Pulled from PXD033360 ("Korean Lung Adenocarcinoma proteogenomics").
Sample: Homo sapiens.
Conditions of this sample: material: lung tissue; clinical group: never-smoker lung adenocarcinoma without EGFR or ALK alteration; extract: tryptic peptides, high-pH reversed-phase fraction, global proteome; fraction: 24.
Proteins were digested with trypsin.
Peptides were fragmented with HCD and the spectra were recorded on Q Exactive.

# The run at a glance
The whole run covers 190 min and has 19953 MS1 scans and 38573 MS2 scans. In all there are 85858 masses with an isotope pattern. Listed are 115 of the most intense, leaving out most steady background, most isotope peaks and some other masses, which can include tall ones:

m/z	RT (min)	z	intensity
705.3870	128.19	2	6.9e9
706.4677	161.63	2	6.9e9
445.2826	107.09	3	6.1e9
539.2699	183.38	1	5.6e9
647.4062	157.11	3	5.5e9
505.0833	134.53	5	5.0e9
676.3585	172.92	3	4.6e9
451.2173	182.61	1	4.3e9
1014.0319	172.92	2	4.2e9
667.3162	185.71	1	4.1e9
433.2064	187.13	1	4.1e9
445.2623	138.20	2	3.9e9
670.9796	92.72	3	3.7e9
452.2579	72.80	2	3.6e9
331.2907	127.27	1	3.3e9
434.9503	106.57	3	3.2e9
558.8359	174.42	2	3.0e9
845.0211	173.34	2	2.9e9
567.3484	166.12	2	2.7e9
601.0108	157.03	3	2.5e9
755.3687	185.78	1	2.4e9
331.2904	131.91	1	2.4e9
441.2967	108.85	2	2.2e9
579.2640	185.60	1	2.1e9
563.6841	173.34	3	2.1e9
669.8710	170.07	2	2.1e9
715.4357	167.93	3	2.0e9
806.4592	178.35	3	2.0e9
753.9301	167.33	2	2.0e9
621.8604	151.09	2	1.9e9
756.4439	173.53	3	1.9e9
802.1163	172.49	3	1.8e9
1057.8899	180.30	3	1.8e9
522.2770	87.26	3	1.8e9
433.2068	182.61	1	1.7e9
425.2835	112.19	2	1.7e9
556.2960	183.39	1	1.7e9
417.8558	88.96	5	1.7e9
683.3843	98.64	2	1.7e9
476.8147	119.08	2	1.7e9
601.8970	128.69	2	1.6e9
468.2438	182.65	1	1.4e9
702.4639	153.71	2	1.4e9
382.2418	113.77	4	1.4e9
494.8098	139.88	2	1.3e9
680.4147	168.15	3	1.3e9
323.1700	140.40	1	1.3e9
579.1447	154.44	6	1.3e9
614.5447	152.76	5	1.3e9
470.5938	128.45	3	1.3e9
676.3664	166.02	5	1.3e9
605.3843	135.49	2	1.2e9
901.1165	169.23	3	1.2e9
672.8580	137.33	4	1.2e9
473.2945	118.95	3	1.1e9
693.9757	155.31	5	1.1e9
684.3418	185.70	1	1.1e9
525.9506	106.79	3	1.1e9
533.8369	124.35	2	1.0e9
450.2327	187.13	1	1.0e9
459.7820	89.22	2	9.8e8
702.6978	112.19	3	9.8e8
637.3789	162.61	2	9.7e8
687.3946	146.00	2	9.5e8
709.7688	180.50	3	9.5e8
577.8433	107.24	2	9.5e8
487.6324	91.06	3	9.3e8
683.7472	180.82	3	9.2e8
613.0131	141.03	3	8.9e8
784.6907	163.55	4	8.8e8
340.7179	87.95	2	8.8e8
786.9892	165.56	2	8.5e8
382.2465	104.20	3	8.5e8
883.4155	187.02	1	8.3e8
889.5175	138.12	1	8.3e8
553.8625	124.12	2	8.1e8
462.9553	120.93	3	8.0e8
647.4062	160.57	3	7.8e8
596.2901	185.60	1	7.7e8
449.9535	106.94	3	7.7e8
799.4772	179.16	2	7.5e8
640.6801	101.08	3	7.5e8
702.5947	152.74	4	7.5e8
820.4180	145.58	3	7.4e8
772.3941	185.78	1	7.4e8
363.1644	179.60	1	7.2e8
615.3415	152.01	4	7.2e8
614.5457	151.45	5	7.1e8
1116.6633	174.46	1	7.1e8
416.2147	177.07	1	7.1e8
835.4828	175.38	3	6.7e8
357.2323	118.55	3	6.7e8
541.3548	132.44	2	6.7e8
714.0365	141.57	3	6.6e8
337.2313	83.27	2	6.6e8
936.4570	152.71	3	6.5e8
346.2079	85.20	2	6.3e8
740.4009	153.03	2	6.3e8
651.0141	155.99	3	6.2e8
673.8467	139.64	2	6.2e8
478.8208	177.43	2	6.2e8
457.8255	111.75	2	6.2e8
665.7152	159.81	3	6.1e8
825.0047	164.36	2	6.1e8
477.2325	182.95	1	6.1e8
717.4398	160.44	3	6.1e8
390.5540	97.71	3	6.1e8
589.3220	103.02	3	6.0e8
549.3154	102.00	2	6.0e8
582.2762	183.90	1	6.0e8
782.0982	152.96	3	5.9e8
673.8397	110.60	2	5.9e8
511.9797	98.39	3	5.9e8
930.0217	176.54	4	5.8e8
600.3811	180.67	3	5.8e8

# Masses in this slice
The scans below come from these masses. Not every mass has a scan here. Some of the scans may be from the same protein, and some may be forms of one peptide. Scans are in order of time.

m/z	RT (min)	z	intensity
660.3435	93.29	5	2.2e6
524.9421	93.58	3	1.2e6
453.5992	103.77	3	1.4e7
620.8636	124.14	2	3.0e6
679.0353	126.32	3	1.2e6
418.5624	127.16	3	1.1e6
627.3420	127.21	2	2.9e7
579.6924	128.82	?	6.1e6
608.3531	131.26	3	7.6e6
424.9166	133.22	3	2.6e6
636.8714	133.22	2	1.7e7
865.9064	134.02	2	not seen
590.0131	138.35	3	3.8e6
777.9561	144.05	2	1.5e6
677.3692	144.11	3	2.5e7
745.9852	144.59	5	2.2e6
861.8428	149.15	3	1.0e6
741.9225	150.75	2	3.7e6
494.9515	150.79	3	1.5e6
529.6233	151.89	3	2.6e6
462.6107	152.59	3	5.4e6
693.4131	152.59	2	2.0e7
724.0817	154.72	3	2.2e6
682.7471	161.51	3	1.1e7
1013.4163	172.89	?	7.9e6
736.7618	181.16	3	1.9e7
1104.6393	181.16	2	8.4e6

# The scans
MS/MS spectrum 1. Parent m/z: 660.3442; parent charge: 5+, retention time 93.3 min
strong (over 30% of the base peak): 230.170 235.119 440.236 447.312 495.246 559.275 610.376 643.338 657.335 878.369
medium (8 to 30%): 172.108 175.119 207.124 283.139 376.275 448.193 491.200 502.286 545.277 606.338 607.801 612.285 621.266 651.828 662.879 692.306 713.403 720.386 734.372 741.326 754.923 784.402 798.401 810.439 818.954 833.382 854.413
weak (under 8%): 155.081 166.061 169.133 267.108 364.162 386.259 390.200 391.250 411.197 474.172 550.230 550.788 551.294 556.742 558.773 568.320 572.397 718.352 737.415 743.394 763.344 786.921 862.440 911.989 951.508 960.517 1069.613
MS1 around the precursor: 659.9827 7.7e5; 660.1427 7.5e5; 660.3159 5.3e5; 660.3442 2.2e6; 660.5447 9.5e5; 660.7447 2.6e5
Sequences that fit:
- [+229.1629]-SGQSEDRQPVPGQQM[+15.9949]TLK[+229.1629]IEGDHGAR as its M+2 isotope (98%)
From: Complement C3 (C3, P01024)
Peak identities: int PG at 155.081 | y_1 at 175.119 | whole tag at 230.170 | int PGQ at 283.139 | int PGQQ at 411.197 | y_4 at 440.236 | b_7(2+) at 495.246 | b_3 at 502.286 | b_8(2+) at 559.275 | int TLK[+229.1629] at 572.397 | y_9(2+) at 606.338 | b_9(2+) at 607.801 | y_6 at 612.285 | b_10(2+) at 657.335 | y_10(2+) at 662.879 | y_11(2+) at 713.403 | b_5 at 718.352 | b_12(2+) at 734.372 | y_7 at 741.326 | y_12-CH4SO(2+) at 754.923 | y_12(2+) at 786.921 | b_13(2+) at 798.401 | b_6 at 833.382 | y_8 at 854.413

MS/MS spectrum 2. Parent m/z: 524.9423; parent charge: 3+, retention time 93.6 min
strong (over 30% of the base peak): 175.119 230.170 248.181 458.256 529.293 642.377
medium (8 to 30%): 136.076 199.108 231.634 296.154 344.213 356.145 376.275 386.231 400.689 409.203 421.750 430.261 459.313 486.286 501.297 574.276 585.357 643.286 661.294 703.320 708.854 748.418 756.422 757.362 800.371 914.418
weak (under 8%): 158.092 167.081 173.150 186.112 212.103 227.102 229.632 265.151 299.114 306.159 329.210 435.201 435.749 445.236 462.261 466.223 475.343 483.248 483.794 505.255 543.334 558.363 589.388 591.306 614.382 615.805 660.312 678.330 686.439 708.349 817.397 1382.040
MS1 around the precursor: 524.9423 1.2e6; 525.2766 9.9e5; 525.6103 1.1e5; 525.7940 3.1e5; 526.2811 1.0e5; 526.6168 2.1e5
Sequences that fit:
- [+229.1629]-NNALNPEEMRR (99%)
From: Importin subunit alpha-7 (KPNA6, O60684)
Peak identities: y_1-NH3 at 158.092 | y_1 at 175.119 | int PE-CO at 199.108 | int NP at 212.103 | int PE at 227.102 | whole tag at 230.170 | y_3(2+) at 231.634 | y_4(2+) at 296.154 | b_1 at 344.213 | int PEE at 356.145 | y_6-NH3(2+) at 400.689 | y_6(2+) at 409.203 | a_2 at 430.261 | y_3-NH3 at 445.236 | b_2 at 458.256 | y_3 at 462.261 | y_7(2+) at 466.223 | a_3 at 501.297 | b_3 at 529.293 | y_4-NH3 at 574.276 | y_4 at 591.306 | a_4 at 614.382 | b_4 at 642.377 | int PEEMR at 643.286 | y_5-NH3 at 703.320 | b_5 at 756.422 | y_6-NH3 at 800.371 | y_6 at 817.397 | y_7-NH3 at 914.418

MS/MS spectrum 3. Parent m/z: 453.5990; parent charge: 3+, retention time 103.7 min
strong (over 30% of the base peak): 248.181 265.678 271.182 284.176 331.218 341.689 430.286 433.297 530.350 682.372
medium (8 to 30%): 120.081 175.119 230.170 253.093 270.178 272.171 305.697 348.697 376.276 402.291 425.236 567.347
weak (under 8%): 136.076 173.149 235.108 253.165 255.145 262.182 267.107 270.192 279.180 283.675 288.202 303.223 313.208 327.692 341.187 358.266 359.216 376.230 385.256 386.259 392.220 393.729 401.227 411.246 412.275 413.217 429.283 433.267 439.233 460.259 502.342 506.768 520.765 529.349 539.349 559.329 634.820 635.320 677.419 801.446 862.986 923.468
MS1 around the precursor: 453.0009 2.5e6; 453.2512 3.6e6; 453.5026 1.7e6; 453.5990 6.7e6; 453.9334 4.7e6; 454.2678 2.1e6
Sequences that fit:
- [+229.1629]-TVHDFPGK[+229.1629] (99%)
From: Complement C3 (C3, P01024)
Peak identities: imm(F) at 120.081 | whole tag at 230.170 | int HD at 253.093 | y_3(2+) at 265.678 | b_3(2+) at 284.176 | a_1 at 303.223 | b_1 at 331.218 | b_4(2+) at 341.689 | y_1-H2O at 358.266 | y_1 at 376.276 | a_2 at 402.291 | b_2-H2O at 412.275 | b_2 at 430.286 | y_2 at 433.297 | y_3 at 530.350 | a_3 at 539.349 | b_3 at 567.347 | y_4 at 677.419 | b_4 at 682.372

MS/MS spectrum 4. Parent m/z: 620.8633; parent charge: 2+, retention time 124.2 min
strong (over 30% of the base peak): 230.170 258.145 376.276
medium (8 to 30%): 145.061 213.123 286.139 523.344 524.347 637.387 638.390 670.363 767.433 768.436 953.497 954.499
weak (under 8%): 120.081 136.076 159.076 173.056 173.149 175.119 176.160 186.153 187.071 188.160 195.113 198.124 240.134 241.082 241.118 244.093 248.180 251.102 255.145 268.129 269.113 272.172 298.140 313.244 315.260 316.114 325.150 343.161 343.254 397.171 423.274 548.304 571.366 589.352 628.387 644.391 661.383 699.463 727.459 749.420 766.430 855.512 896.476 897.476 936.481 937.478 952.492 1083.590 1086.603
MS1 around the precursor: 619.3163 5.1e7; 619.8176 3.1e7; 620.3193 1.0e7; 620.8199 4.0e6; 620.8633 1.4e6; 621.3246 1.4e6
Sequences that fit:
- [+229.1629]-LLDGVQNPR (90%)
From: Complement C3 (C3, P01024)
Peak identities: y_1 at 175.119 | whole tag at 230.170 | y_2-NH3 at 255.145 | y_2 at 272.172 | a_1 at 315.260 | b_1 at 343.254 | b_3 at 571.366 | b_4 at 628.387 | y_6 at 670.363 | a_5 at 699.463 | b_5 at 727.459 | b_6 at 855.512

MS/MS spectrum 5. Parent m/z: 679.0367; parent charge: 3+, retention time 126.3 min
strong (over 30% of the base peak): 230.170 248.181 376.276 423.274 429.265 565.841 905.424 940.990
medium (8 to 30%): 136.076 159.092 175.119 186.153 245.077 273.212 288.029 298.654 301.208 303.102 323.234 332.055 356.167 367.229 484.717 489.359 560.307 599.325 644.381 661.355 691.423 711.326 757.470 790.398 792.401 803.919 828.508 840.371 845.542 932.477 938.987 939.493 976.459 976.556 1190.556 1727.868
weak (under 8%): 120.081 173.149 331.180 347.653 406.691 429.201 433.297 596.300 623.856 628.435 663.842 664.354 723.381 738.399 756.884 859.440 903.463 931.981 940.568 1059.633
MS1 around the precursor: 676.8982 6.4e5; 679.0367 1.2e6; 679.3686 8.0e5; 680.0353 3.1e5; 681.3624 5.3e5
Sequences that fit:
- [+229.1629]-AQMTEDAVDAERLK[+229.1629] (99%)
From: Complement C3 (C3, P01024)
Peak identities: whole tag at 230.170 | int ED at 245.077 | a_1 at 273.212 | b_1 at 301.208 | y_3(2+) at 323.234 | y_1 at 376.276 | y_5(2+) at 423.274 | b_2 at 429.265 | y_2 at 489.359 | b_3 at 560.307 | y_8(2+) at 565.841 | y_3-NH3 at 628.435 | b_4 at 661.355 | y_11(2+) at 738.399 | y_4-NH3 at 757.470 | b_5 at 790.398 | y_12(2+) at 803.919 | y_5-NH3 at 828.508 | y_5 at 845.542 | y_13-NH3(2+) at 859.440 | b_6 at 905.424 | b_7 at 976.459 | y_7 at 1059.633 | b_9 at 1190.556

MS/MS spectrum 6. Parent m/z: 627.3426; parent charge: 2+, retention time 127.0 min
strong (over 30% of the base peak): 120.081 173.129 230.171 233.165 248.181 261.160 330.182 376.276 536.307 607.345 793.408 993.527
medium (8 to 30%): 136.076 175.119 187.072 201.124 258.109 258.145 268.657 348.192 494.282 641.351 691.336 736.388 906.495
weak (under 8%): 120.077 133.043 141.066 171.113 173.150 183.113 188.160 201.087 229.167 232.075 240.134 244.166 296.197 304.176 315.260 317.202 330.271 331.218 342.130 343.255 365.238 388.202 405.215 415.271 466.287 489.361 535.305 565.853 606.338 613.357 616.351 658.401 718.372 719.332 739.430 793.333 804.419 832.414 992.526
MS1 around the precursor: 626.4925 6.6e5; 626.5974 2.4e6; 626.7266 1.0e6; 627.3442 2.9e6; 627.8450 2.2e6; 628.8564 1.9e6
Sequences that fit:
- FISLGEAC[+57.0215]K[+229.1629] (99%)
From: Complement C3 (C3, P01024)
Peak identities: imm(F) at 120.081 | imm(C(cam)) at 133.043 | int LG at 171.113 | int IS-CO at 173.129 | int IS-H2O at 183.113 | int GE at 187.072 | int EA at 201.087 | int IS at 201.124 | whole tag at 230.171 | int AC[+57.0215] at 232.075 | a_2 at 233.165 | int SLG-H2O at 240.134 | int GEA at 258.109 | int SLG at 258.145 | b_2 at 261.160 | b_3-H2O at 330.182 | b_3 at 348.192 | y_1 at 376.276 | y_5-H2O(2+) at 388.202 | y_2 at 536.307 | y_3 at 607.345 | b_7 at 718.372 | y_4 at 736.388 | y_5 at 793.408 | y_6 at 906.495 | y_7 at 993.527

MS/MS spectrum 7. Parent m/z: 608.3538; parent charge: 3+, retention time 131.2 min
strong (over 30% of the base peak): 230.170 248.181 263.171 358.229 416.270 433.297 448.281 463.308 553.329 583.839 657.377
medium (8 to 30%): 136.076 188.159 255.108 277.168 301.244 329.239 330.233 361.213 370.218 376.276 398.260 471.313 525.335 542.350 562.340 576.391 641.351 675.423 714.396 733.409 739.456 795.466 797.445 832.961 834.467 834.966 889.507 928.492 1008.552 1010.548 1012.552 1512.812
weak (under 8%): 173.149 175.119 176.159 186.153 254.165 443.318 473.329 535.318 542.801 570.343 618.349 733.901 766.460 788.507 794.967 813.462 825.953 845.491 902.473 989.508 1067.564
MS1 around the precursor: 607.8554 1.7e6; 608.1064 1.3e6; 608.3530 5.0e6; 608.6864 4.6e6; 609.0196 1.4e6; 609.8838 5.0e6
Sequences that fit:
- [+229.1629]-QLAN[+0.9840]GVDRYISK[+229.1629] (99%)
From: Complement C3 (C3, P01024)
Peak identities: imm(Y) at 136.076 | whole tag at 230.170 | a_1 at 330.233 | b_1 at 358.229 | y_1 at 376.276 | a_2 at 443.318 | y_5(2+) at 448.281 | y_2 at 463.308 | b_2 at 471.313 | b_3 at 542.350 | b_8(2+) at 542.801 | y_3 at 576.391 | y_8(2+) at 583.839 | y_9(2+) at 641.351 | b_4 at 657.377 | b_5 at 714.396 | y_11(2+) at 733.409 | y_4 at 739.456 | b_6 at 813.462 | b_7 at 928.492 | b_8-NH3 at 1067.564

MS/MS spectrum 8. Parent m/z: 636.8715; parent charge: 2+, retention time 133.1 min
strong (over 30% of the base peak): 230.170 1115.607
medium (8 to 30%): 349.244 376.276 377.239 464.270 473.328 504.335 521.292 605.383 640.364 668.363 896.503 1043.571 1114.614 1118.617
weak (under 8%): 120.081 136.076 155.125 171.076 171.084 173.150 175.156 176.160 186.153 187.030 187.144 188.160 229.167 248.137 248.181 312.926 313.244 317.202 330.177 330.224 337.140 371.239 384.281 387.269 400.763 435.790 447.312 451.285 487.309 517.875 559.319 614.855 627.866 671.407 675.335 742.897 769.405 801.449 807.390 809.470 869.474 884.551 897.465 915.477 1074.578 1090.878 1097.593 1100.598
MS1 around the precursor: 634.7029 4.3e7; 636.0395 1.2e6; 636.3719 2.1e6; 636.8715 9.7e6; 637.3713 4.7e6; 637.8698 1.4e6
Sequences that fit:
- [+229.1629]-FSGFTQK[+229.1629] (99%)
From: Cytochrome c oxidase subunit 7A2-like, mitochondrial (COX7A2L, O14548)
Peak identities: imm(F) at 120.081 | whole tag at 230.170 | a_1 at 349.244 | y_1 at 376.276 | b_1 at 377.239 | b_2 at 464.270 | y_2-NH3 at 487.309 | y_2 at 504.335 | b_3 at 521.292 | y_3 at 605.383 | precursor-H2O(2+) at 627.866 | a_4 at 640.364 | b_4 at 668.363 | b_5 at 769.405 | y_5 at 809.470 | a_6 at 869.474 | y_6 at 896.503 | b_6 at 897.465

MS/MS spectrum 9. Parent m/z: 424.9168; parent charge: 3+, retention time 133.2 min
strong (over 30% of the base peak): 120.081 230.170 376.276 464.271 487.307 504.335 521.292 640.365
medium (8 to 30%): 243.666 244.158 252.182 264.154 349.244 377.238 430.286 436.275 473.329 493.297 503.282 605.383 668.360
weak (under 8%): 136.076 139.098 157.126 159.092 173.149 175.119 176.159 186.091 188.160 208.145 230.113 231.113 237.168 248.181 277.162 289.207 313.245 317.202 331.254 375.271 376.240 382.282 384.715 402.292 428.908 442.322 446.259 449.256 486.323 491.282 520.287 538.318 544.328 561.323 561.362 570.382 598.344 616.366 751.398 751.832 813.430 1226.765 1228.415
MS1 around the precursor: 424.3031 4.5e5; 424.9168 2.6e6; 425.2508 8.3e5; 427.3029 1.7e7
Same neutral mass as scan 8, at another charge and at about the same time. The peaks in common include that scan's b_1, b_2, b_3, b_4, y_1, y_2 and y_3.
Sequences that fit:
- [+229.1629]-FSGFTQK[+229.1629] (98%)
From: Cytochrome c oxidase subunit 7A2-like, mitochondrial (COX7A2L, O14548)
Peak identities: imm(F) at 120.081 | int TQ at 230.113 | whole tag at 230.170 | y_2-NH3(2+) at 244.158 | a_1 at 349.244 | y_1 at 376.276 | b_1 at 377.238 | a_2 at 436.275 | b_2-H2O at 446.259 | b_2 at 464.271 | y_2-H2O at 486.323 | y_2-NH3 at 487.307 | a_3 at 493.297 | b_3-H2O at 503.282 | y_2 at 504.335 | b_3 at 521.292 | y_3 at 605.383 | a_4 at 640.365 | b_4 at 668.360 | b_5-H2O at 751.398

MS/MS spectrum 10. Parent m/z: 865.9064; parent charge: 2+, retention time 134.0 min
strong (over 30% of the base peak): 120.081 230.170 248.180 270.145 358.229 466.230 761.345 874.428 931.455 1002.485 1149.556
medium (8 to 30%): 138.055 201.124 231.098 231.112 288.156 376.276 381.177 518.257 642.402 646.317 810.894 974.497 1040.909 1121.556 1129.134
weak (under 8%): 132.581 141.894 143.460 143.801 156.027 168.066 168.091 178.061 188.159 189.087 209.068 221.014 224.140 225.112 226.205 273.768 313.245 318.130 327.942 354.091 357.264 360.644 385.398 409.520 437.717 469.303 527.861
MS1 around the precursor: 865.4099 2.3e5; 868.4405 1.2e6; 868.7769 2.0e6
Sequences that fit:
- [+229.1629]-QC[+57.0215]QDLGAFTESM[+15.9949]V (90%)
From: Complement C3 (C3, P01024)
Peak identities: imm(F) at 120.081 | y_2-CH4SO at 201.124 | whole tag at 230.170 | int TE at 231.098 | y_3-CH4SO at 288.156 | int TES at 318.130 | b_1 at 358.229 | b_2 at 518.257 | b_3 at 646.317 | b_4 at 761.345 | b_5 at 874.428 | b_6 at 931.455 | a_7 at 974.497 | b_7 at 1002.485 | a_8 at 1121.556 | b_8 at 1149.556

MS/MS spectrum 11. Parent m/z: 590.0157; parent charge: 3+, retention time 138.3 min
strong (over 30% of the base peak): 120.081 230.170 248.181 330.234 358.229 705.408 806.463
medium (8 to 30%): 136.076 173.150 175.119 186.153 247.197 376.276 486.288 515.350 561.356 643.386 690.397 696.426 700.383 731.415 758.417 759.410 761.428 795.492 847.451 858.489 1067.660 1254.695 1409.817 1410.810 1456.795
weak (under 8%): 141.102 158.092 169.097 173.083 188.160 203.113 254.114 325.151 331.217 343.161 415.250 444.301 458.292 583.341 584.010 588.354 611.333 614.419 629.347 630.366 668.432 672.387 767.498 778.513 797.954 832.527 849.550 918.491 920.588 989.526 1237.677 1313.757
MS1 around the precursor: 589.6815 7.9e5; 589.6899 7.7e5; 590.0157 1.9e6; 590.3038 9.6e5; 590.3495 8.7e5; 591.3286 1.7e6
Sequences that fit:
- [+229.1629]-QPSSAFAAFVK[+229.1629]R as its M+1 isotope (99%)
From: Complement C3 (C3, P01024)
Peak identities: imm(F) at 120.081 | y_1-NH3 at 158.092 | y_1 at 175.119 | whole tag at 230.170 | a_1 at 330.234 | int PSSA at 343.161 | b_1 at 358.229 | y_2-NH3 at 515.350 | precursor-NH3(3+) at 584.010 | b_4-H2O at 611.333 | y_3-NH3 at 614.419 | b_4 at 629.347 | a_5 at 672.387 | b_5 at 700.383 | y_11(2+) at 705.408 | y_4 at 778.513 | y_5-NH3 at 832.527 | b_6 at 847.451 | y_5 at 849.550 | b_7 at 918.491 | y_6 at 920.588 | b_8 at 989.526 | y_7 at 1067.660 | y_11 at 1409.817 | y_11 iso1 at 1410.810

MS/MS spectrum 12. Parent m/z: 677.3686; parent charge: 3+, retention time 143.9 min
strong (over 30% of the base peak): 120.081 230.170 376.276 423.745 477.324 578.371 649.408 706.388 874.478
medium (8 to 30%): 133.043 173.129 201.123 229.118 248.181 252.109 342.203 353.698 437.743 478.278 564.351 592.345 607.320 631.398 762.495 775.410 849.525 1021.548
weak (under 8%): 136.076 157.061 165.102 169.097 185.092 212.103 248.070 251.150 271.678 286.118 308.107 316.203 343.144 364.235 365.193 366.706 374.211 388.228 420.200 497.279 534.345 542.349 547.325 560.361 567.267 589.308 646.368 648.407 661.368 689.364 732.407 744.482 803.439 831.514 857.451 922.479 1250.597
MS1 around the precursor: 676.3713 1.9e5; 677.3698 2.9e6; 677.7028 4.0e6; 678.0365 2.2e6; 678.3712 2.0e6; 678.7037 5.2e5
Sequences that fit:
- VELLHNPAFC[+57.0215]SLATTK[+229.1629] (99%)
From: Complement C3 (C3, P01024)
Peak identities: imm(F) at 120.081 | imm(C(cam)) at 133.043 | int PA at 169.097 | a_2 at 201.123 | int NP at 212.103 | b_2 at 229.118 | whole tag at 230.170 | int C[+57.0215]S at 248.070 | int LH at 251.150 | int HN at 252.109 | int FC[+57.0215] at 308.107 | y_4-H2O(2+) at 316.203 | b_3 at 342.203 | b_6(2+) at 353.698 | int LLH at 364.235 | int LHN at 365.193 | y_1 at 376.276 | int HNPA at 420.200 | b_8(2+) at 437.743 | y_2 at 477.324 | int LLHN at 478.278 | y_3-H2O at 560.361 | a_5 at 564.351 | y_3 at 578.371 | b_5 at 592.345 | y_4-H2O at 631.398 | y_4 at 649.408 | b_6-NH3 at 689.364 | b_6 at 706.388 | y_5-H2O at 744.482 | y_5 at 762.495 | b_7 at 803.439 | y_6-H2O at 831.514 | y_6 at 849.525 | b_8-NH3 at 857.451 | b_8 at 874.478 | b_9 at 1021.548 | b_11-H2O at 1250.597

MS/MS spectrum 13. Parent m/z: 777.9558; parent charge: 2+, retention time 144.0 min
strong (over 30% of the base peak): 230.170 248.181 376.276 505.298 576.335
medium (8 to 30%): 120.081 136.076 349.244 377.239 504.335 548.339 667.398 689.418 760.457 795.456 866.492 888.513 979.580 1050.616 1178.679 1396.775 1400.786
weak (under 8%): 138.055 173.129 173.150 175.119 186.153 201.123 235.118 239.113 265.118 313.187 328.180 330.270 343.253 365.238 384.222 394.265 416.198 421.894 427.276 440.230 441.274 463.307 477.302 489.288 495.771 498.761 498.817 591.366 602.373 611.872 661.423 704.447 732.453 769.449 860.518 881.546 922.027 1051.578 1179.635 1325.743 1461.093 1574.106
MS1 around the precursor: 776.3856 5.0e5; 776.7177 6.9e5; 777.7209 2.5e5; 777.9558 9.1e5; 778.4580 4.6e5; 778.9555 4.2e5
Sequences that fit:
- [+229.1629]-FQALAQYQK[+229.1629] (99%)
From: Complement C3 (C3, P01024)
Peak identities: imm(F) at 120.081 | imm(Y) at 136.076 | whole tag at 230.170 | int QAL at 313.187 | a_1 at 349.244 | y_1 at 376.276 | b_1 at 377.239 | int QALA at 384.222 | a_2 at 477.302 | y_2 at 504.335 | b_2 at 505.298 | a_3 at 548.339 | b_3 at 576.335 | a_4 at 661.423 | y_3 at 667.398 | b_4 at 689.418 | b_5 at 760.457 | precursor-NH3(2+) at 769.449 | y_4 at 795.456 | a_6 at 860.518 | y_5 at 866.492 | b_6 at 888.513 | y_6 at 979.580 | y_7 at 1050.616 | b_7 at 1051.578 | y_8 at 1178.679 | b_8 at 1179.635

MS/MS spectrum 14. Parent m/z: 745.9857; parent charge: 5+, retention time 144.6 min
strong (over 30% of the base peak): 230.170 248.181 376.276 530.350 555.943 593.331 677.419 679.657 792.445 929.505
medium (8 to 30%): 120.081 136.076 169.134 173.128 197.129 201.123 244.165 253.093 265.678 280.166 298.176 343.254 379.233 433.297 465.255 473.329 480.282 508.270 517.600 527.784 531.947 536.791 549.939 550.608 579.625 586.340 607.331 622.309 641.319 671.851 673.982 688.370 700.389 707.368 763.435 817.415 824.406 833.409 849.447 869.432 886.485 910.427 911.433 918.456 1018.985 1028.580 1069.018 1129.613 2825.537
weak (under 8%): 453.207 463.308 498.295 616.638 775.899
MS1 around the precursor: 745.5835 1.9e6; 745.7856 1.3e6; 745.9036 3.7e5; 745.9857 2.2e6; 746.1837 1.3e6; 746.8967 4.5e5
Sequences that fit:
- [+229.1629]-LESEETM[+15.9949]VLEAHDAQGDVPVTVTVHDFPGK[+229.1629] as its M+1 isotope (90%)
From: Complement C3 (C3, P01024)
Peak identities: imm(F) at 120.081 | whole tag at 230.170 | y_3(2+) at 265.678 | int PVT-H2O at 280.166 | int PVT at 298.176 | b_1 at 343.254 | y_1 at 376.276 | y_2 at 433.297 | int TVHD at 453.207 | y_6(2+) at 465.255 | int PVTVT at 498.295 | y_3 at 530.350 | y_4 at 677.419 | b_4 at 688.370 | y_12(2+) at 763.435 | y_5 at 792.445 | b_5 at 817.415 | b_6 at 918.456 | y_6 at 929.505 | y_7 at 1028.580 | y_8 at 1129.613

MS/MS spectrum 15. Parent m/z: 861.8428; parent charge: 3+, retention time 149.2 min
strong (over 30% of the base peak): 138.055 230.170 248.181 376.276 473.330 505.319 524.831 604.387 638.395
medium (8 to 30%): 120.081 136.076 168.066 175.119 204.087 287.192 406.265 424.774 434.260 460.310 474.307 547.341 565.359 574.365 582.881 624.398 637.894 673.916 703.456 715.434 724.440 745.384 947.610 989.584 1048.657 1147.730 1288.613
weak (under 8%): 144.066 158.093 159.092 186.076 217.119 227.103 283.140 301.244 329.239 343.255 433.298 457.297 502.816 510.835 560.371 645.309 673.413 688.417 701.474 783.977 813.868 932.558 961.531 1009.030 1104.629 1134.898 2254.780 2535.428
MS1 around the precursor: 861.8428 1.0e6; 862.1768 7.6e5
Sequences that fit:
- [+229.1629]-NK[+229.1629]FVTVQATFGTQVVEK[+229.1629] (99%)
From: Complement C3 (C3, P01024)
Peak identities: imm(F) at 120.081 | whole tag at 230.170 | y_1 at 376.276 | b_3(2+) at 424.774 | b_4(2+) at 474.307 | y_2 at 505.319 | b_5(2+) at 524.831 | b_6-H2O(2+) at 565.359 | b_6(2+) at 574.365 | y_3 at 604.387 | b_7(2+) at 638.395 | b_8(2+) at 673.916 | b_2 at 701.474 | y_4 at 703.456 | b_9-H2O(2+) at 715.434 | b_9(2+) at 724.440 | y_6 at 932.558 | b_4 at 947.610 | y_7 at 989.584 | b_5 at 1048.657 | b_16(2+) at 1104.629 | b_6 at 1147.730

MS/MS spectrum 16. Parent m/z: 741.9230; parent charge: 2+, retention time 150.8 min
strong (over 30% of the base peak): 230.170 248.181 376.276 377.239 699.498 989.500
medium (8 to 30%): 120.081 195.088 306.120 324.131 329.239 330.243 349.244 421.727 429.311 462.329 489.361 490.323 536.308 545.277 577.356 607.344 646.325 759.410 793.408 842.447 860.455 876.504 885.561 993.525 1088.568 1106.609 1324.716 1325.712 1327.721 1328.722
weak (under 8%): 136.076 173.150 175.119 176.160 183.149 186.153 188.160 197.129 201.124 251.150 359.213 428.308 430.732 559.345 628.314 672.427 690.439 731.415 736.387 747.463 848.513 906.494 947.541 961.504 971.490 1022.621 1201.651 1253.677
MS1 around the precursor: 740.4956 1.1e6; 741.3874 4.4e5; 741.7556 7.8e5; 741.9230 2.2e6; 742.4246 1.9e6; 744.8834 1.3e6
Compared with scan 6, this peptide measures about 229.16 Da heavier. Recurring here: that scan's y_1, y_2, y_3, y_4, y_5, y_6 and y_7. Shifted by that mass: that scan's b_2 to 490.323, b_3 to 577.356, b_7 to 947.541.
Sequences that fit:
- [+229.1629]-FISLGEAC[+57.0215]K[+229.1629] (99%)
From: Complement C3 (C3, P01024)
Peak identities: imm(F) at 120.081 | whole tag at 230.170 | a_1 at 349.244 | y_1 at 376.276 | b_1 at 377.239 | a_2 at 462.329 | b_2 at 490.323 | y_2 at 536.308 | b_3-H2O at 559.345 | b_3 at 577.356 | y_3 at 607.344 | b_4-H2O at 672.427 | b_4 at 690.439 | y_4 at 736.387 | b_5 at 747.463 | y_5 at 793.408 | a_6 at 848.513 | b_6 at 876.504 | y_6 at 906.494 | b_7 at 947.541 | y_7 at 993.525 | y_8 at 1106.609

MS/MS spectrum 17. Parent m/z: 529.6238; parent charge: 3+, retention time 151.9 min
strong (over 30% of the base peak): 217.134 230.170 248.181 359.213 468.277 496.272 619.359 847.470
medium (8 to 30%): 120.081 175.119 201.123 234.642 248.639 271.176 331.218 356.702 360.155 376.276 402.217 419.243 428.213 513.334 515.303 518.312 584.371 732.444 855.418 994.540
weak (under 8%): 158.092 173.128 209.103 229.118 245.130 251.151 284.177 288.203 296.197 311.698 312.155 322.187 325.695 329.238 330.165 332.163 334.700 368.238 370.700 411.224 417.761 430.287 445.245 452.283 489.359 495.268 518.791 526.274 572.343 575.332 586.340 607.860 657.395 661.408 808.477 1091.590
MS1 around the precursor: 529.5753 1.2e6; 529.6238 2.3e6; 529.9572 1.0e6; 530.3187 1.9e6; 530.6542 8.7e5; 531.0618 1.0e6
Sequences that fit:
- [+229.1629]-EHPFDITVMIR (99%)
From: Protein GPR108 (GPR108, Q9NPR9)
Peak identities: imm(F) at 120.081 | y_1-NH3 at 158.092 | int TV-CO at 173.128 | y_1 at 175.119 | int TV at 201.123 | int PF-CO at 217.134 | int DI at 229.118 | whole tag at 230.170 | int PF at 245.130 | b_2(2+) at 248.639 | y_2-NH3 at 271.176 | y_2 at 288.203 | int DIT-H2O at 312.155 | int DIT at 330.165 | a_1 at 331.218 | int TVM at 332.163 | b_1 at 359.213 | int PFD at 360.155 | b_4(2+) at 370.700 | y_3-NH3 at 402.217 | y_3 at 419.243 | b_5(2+) at 428.213 | int ITVM at 445.245 | a_2 at 468.277 | b_2 at 496.272 | y_4 at 518.312 | b_7-H2O(2+) at 526.274 | y_5 at 619.359 | y_6 at 732.444 | y_7 at 847.470 | b_5 at 855.418 | y_8 at 994.540 | y_9 at 1091.590

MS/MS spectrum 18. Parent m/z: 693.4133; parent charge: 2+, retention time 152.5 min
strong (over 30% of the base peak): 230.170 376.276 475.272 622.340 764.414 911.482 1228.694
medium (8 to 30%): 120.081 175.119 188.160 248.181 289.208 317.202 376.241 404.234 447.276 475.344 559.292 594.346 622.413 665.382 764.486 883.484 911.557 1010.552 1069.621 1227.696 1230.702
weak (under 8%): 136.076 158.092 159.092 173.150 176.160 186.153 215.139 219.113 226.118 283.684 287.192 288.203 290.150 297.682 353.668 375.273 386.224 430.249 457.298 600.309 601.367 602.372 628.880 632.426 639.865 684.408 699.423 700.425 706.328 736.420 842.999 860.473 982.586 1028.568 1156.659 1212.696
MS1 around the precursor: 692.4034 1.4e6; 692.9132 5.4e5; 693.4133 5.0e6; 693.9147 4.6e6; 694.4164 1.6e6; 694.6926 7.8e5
Sequences that fit:
- [+229.1629]-SSAFAAFVK[+229.1629] (99%)
From: Complement C3 (C3, P01024)
Peak identities: imm(F) at 120.081 | int AF at 219.113 | whole tag at 230.170 | a_1 at 289.208 | int AFA at 290.150 | b_1 at 317.202 | a_2 at 376.241 | y_1 at 376.276 | b_2-H2O at 386.224 | b_2 at 404.234 | a_3 at 447.276 | b_3 at 475.272 | y_2 at 475.344 | a_4 at 594.346 | b_4 at 622.340 | y_3 at 622.413 | precursor-H2O(2+) at 684.408 | a_6 at 736.420 | b_6 at 764.414 | y_5 at 764.486 | a_7 at 883.484 | b_7 at 911.482 | y_6 at 911.557 | y_7 at 982.586 | b_8 at 1010.552 | y_8 at 1069.621

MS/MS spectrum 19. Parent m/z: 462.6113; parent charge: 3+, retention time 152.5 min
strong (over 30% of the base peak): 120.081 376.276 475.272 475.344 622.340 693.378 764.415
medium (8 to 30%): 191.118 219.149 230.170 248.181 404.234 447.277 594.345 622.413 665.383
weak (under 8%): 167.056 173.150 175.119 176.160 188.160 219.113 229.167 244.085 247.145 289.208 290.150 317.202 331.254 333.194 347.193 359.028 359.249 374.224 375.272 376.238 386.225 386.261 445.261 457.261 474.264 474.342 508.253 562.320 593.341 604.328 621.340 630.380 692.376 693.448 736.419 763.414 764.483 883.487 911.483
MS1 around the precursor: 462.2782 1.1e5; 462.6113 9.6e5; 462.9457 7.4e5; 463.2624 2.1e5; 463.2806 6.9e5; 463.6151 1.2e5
Same neutral mass as scan 18, in a different charge state and at about the same time. The peaks in common include scan 18's b_3, b_4, b_6, b_7, y_1, y_2, y_3 and y_5.
Sequences that fit:
- [+229.1629]-SSAFAAFVK[+229.1629] (99%)
From: Complement C3 (C3, P01024)
Peak identities: imm(F) at 120.081 | int AF-CO at 191.118 | int AF at 219.113 | int FV-CO at 219.149 | whole tag at 230.170 | int FV at 247.145 | a_1 at 289.208 | int AFA at 290.150 | b_1 at 317.202 | y_1-NH3 at 359.249 | a_2 at 376.238 | y_1 at 376.276 | b_2-H2O at 386.225 | b_2 at 404.234 | a_3 at 447.277 | b_3-H2O at 457.261 | b_3 at 475.272 | y_2 at 475.344 | a_4 at 594.345 | b_4-H2O at 604.328 | b_4 at 622.340 | y_3 at 622.413 | a_5 at 665.383 | b_5 at 693.378 | y_4 at 693.448 | a_6 at 736.419 | b_6 at 764.415 | y_5 at 764.483 | a_7 at 883.487 | b_7 at 911.483

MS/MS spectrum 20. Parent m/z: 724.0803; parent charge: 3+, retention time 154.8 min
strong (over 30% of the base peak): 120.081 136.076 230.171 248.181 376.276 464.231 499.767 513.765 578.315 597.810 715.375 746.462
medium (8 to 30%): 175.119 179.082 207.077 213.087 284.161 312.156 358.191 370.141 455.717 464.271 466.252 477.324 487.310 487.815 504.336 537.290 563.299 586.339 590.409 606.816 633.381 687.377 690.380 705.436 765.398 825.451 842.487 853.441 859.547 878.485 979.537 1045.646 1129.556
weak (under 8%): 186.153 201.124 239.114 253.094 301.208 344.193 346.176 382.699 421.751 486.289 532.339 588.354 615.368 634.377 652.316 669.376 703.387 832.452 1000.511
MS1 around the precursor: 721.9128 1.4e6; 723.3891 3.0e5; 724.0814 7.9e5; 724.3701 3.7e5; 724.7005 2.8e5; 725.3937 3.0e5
Sequences that fit:
- [+229.1629]-AYNHPDVVSVILEQK[+229.1629] (99%)
From: Rabankyrin-5 (ANKFY1, Q9P2R3)
Peak identities: imm(Y) at 136.076 | int PD at 213.087 | whole tag at 230.171 | b_1 at 301.208 | int PDV at 312.156 | b_4(2+) at 358.191 | y_1 at 376.276 | b_6-NH3(2+) at 455.717 | b_6(2+) at 464.231 | b_2 at 464.271 | y_2-NH3 at 487.310 | y_2 at 504.336 | b_7(2+) at 513.765 | b_8(2+) at 563.299 | b_3 at 578.315 | b_9-H2O(2+) at 597.810 | b_9(2+) at 606.816 | y_3-H2O at 615.368 | y_3 at 633.381 | a_4 at 687.377 | b_4 at 715.375 | y_4 at 746.462 | y_5 at 859.547 | y_7 at 1045.646

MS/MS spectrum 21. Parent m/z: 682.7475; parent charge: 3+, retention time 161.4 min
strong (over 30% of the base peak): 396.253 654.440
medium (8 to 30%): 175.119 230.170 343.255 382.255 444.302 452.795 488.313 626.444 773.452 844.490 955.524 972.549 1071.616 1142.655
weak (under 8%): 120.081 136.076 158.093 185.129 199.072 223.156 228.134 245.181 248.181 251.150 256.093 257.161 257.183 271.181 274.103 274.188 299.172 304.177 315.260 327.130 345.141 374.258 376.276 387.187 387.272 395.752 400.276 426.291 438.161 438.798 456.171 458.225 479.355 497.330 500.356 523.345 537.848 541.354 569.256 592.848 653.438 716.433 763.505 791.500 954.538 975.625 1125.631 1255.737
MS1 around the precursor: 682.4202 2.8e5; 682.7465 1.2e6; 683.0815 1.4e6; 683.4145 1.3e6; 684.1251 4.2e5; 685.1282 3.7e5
Sequences that fit:
- [+229.1629]-LTPLHLAVQAGSEIIVR (99%)
From: Rabankyrin-5 (ANKFY1, Q9P2R3)
Peak identities: y_1-NH3 at 158.093 | y_1 at 175.119 | int LA at 185.129 | int LH-CO at 223.156 | int VQ at 228.134 | whole tag at 230.170 | int LH at 251.150 | int GSE-H2O at 256.093 | y_2-NH3 at 257.161 | int GSE at 274.103 | y_2 at 274.188 | int AVQ at 299.172 | a_1 at 315.260 | b_1 at 343.255 | int AGSE at 345.141 | int GSEI at 387.187 | y_3 at 387.272 | b_5(2+) at 396.253 | b_2-H2O at 426.291 | b_2 at 444.302 | b_6(2+) at 452.795 | b_7(2+) at 488.313 | y_4 at 500.356 | b_3-H2O at 523.345 | b_8(2+) at 537.848 | b_3 at 541.354 | a_4 at 626.444 | b_4 at 654.440 | y_6 at 716.433 | a_5 at 763.505 | y_7 at 773.452 | b_5 at 791.500 | y_8 at 844.490 | y_9-H2O at 954.538 | y_9-NH3 at 955.524 | y_9 at 972.549 | b_7 at 975.625 | y_10 at 1071.616 | y_11-NH3 at 1125.631 | y_11 at 1142.655 | y_12 at 1255.737

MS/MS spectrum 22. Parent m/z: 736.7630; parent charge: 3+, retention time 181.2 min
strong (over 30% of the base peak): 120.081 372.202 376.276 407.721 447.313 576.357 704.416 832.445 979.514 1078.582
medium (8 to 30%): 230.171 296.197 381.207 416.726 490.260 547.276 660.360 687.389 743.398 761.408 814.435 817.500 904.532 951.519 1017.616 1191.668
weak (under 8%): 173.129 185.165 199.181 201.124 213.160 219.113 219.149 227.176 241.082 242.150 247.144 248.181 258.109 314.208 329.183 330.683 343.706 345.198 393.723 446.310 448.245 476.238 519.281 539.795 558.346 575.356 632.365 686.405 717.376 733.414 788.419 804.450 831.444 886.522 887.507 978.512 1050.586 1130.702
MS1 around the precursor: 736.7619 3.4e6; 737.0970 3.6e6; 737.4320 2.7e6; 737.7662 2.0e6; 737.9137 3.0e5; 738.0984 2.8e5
Sequences that fit:
- [+229.1629]-DMALTAFVLISLQEAK[+229.1629] (99%)
From: Complement C3 (C3, P01024)
Peak identities: imm(F) at 120.081 | int IS-CO at 173.129 | int VL-CO at 185.165 | int LI-CO at 199.181 | int IS at 201.124 | int VL at 213.160 | int AF at 219.113 | int FV-CO at 219.149 | int LI at 227.176 | whole tag at 230.171 | int LQ at 242.150 | int FV at 247.144 | int QE at 258.109 | int LIS-H2O at 296.197 | int LIS at 314.208 | int SLQ at 329.183 | y_4-H2O(2+) at 343.706 | b_1 at 345.198 | y_1 at 376.276 | y_2 at 447.313 | a_2 at 448.245 | b_2 at 476.238 | a_3 at 519.281 | b_3 at 547.276 | y_3-H2O at 558.346 | y_3 at 576.357 | a_4 at 632.365 | b_4 at 660.360 | y_4-H2O at 686.405 | y_4-NH3 at 687.389 | y_4 at 704.416 | a_5 at 733.414 | b_5-H2O at 743.398 | b_5 at 761.408 | a_6 at 804.450 | b_6-H2O at 814.435 | y_5 at 817.500 | b_6 at 832.445 | y_6-H2O at 886.522 | y_6-NH3 at 887.507 | y_6 at 904.532 | a_7 at 951.519 | b_7 at 979.514 | y_7 at 1017.616 | a_8 at 1050.586 | b_8 at 1078.582 | y_8 at 1130.702 | b_9 at 1191.668

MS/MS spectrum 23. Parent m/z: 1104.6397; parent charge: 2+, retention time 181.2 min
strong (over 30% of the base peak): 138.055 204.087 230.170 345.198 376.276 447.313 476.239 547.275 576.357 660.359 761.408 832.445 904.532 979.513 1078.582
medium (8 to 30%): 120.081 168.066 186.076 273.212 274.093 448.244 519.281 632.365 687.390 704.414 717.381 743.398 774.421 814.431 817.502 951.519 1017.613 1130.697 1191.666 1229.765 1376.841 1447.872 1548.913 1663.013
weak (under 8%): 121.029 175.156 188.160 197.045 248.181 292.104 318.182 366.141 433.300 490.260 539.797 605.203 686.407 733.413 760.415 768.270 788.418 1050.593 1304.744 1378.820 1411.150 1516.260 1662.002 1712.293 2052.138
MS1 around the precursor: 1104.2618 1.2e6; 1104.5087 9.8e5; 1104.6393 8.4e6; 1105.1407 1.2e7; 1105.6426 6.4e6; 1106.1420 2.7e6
The same neutral mass as scan 22, in a different charge state and at about the same time. The peaks in common include that scan's y_1, y_2, y_3, y_4, y_5, y_6, y_7 and y_8.
Sequences that fit:
- [+229.1629]-DMALTAFVLISLQEAK[+229.1629] (99%)
From: Complement C3 (C3, P01024)
Peak identities: imm(F) at 120.081 | whole tag at 230.170 | int AFV at 318.182 | b_1 at 345.198 | y_1 at 376.276 | y_2 at 447.313 | a_2 at 448.244 | b_2 at 476.239 | a_3 at 519.281 | b_3 at 547.275 | y_3 at 576.357 | a_4 at 632.365 | b_4 at 660.359 | y_4-H2O at 686.407 | y_4-NH3 at 687.390 | y_4 at 704.414 | a_5 at 733.413 | b_5-H2O at 743.398 | b_5 at 761.408 | b_6-H2O at 814.431 | y_5 at 817.502 | b_6 at 832.445 | y_6 at 904.532 | a_7 at 951.519 | b_7 at 979.513 | y_7 at 1017.613 | a_8 at 1050.593 | b_8 at 1078.582 | y_8 at 1130.697 | b_9 at 1191.666 | y_9 at 1229.765 | b_10 at 1304.744 | y_10 at 1376.841 | y_11 at 1447.872 | y_12 at 1548.913 | y_13 at 1662.002

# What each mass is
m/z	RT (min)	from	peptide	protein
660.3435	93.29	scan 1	[+229.1629]-SGQSEDRQPVPGQQM[+15.9949]TLK[+229.1629]IEGDHGAR as its M+2 isotope	C3
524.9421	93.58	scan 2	[+229.1629]-NNALNPEEMRR	KPNA6
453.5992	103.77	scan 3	[+229.1629]-TVHDFPGK[+229.1629]	C3
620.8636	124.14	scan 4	[+229.1629]-LLDGVQNPR	C3
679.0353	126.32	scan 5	[+229.1629]-AQMTEDAVDAERLK[+229.1629]	C3
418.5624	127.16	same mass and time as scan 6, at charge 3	FISLGEAC[+57.0215]K[+229.1629]	C3
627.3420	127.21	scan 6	FISLGEAC[+57.0215]K[+229.1629]	C3
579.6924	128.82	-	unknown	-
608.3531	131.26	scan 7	[+229.1629]-QLAN[+0.9840]GVDRYISK[+229.1629]	C3
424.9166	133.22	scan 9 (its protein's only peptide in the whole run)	[+229.1629]-FSGFTQK[+229.1629]	COX7A2L (rests on one peptide)
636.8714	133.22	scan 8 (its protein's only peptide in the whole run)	[+229.1629]-FSGFTQK[+229.1629]	COX7A2L (rests on one peptide)
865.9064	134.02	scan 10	[+229.1629]-QC[+57.0215]QDLGAFTESM[+15.9949]V	C3
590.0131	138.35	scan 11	[+229.1629]-QPSSAFAAFVK[+229.1629]R as its M+1 isotope	C3
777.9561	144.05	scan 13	[+229.1629]-FQALAQYQK[+229.1629]	C3
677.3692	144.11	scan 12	VELLHNPAFC[+57.0215]SLATTK[+229.1629]	C3
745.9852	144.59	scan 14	[+229.1629]-LESEETM[+15.9949]VLEAHDAQGDVPVTVTVHDFPGK[+229.1629] as its M+1 isotope	C3
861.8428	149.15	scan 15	[+229.1629]-NK[+229.1629]FVTVQATFGTQVVEK[+229.1629]	C3
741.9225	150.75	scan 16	[+229.1629]-FISLGEAC[+57.0215]K[+229.1629]	C3
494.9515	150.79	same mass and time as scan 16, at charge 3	[+229.1629]-FISLGEAC[+57.0215]K[+229.1629]	C3
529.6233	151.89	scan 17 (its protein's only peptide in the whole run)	[+229.1629]-EHPFDITVMIR	GPR108 (rests on one peptide)
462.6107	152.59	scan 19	[+229.1629]-SSAFAAFVK[+229.1629]	C3
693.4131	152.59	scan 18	[+229.1629]-SSAFAAFVK[+229.1629]	C3
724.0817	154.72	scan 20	[+229.1629]-AYNHPDVVSVILEQK[+229.1629]	ANKFY1
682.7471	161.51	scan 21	[+229.1629]-LTPLHLAVQAGSEIIVR	ANKFY1
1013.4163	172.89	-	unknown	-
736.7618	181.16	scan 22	[+229.1629]-DMALTAFVLISLQEAK[+229.1629]	C3
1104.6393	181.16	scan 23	[+229.1629]-DMALTAFVLISLQEAK[+229.1629]	C3

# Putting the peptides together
- Scans 1, 3, 4, 5, 6, 7, 10, 11, 12, 13, 14, 15, 16, 18, 19, 22 and 23: 14 peptides of Complement C3 (C3, P01024). These scans cover residues 36-65, 103-119, 307-315, 567-592, 713-721, 864-879, 988-1001, 1061-1072, 1140-1155, 1276-1284, 1420-1431 and 1645-1657 of its 1663 residues.
- Scans 20 and 21: 2 peptides of Rabankyrin-5 (ANKFY1, Q9P2R3). These scans cover residues 552-566 and 907-923 of its 1169 residues.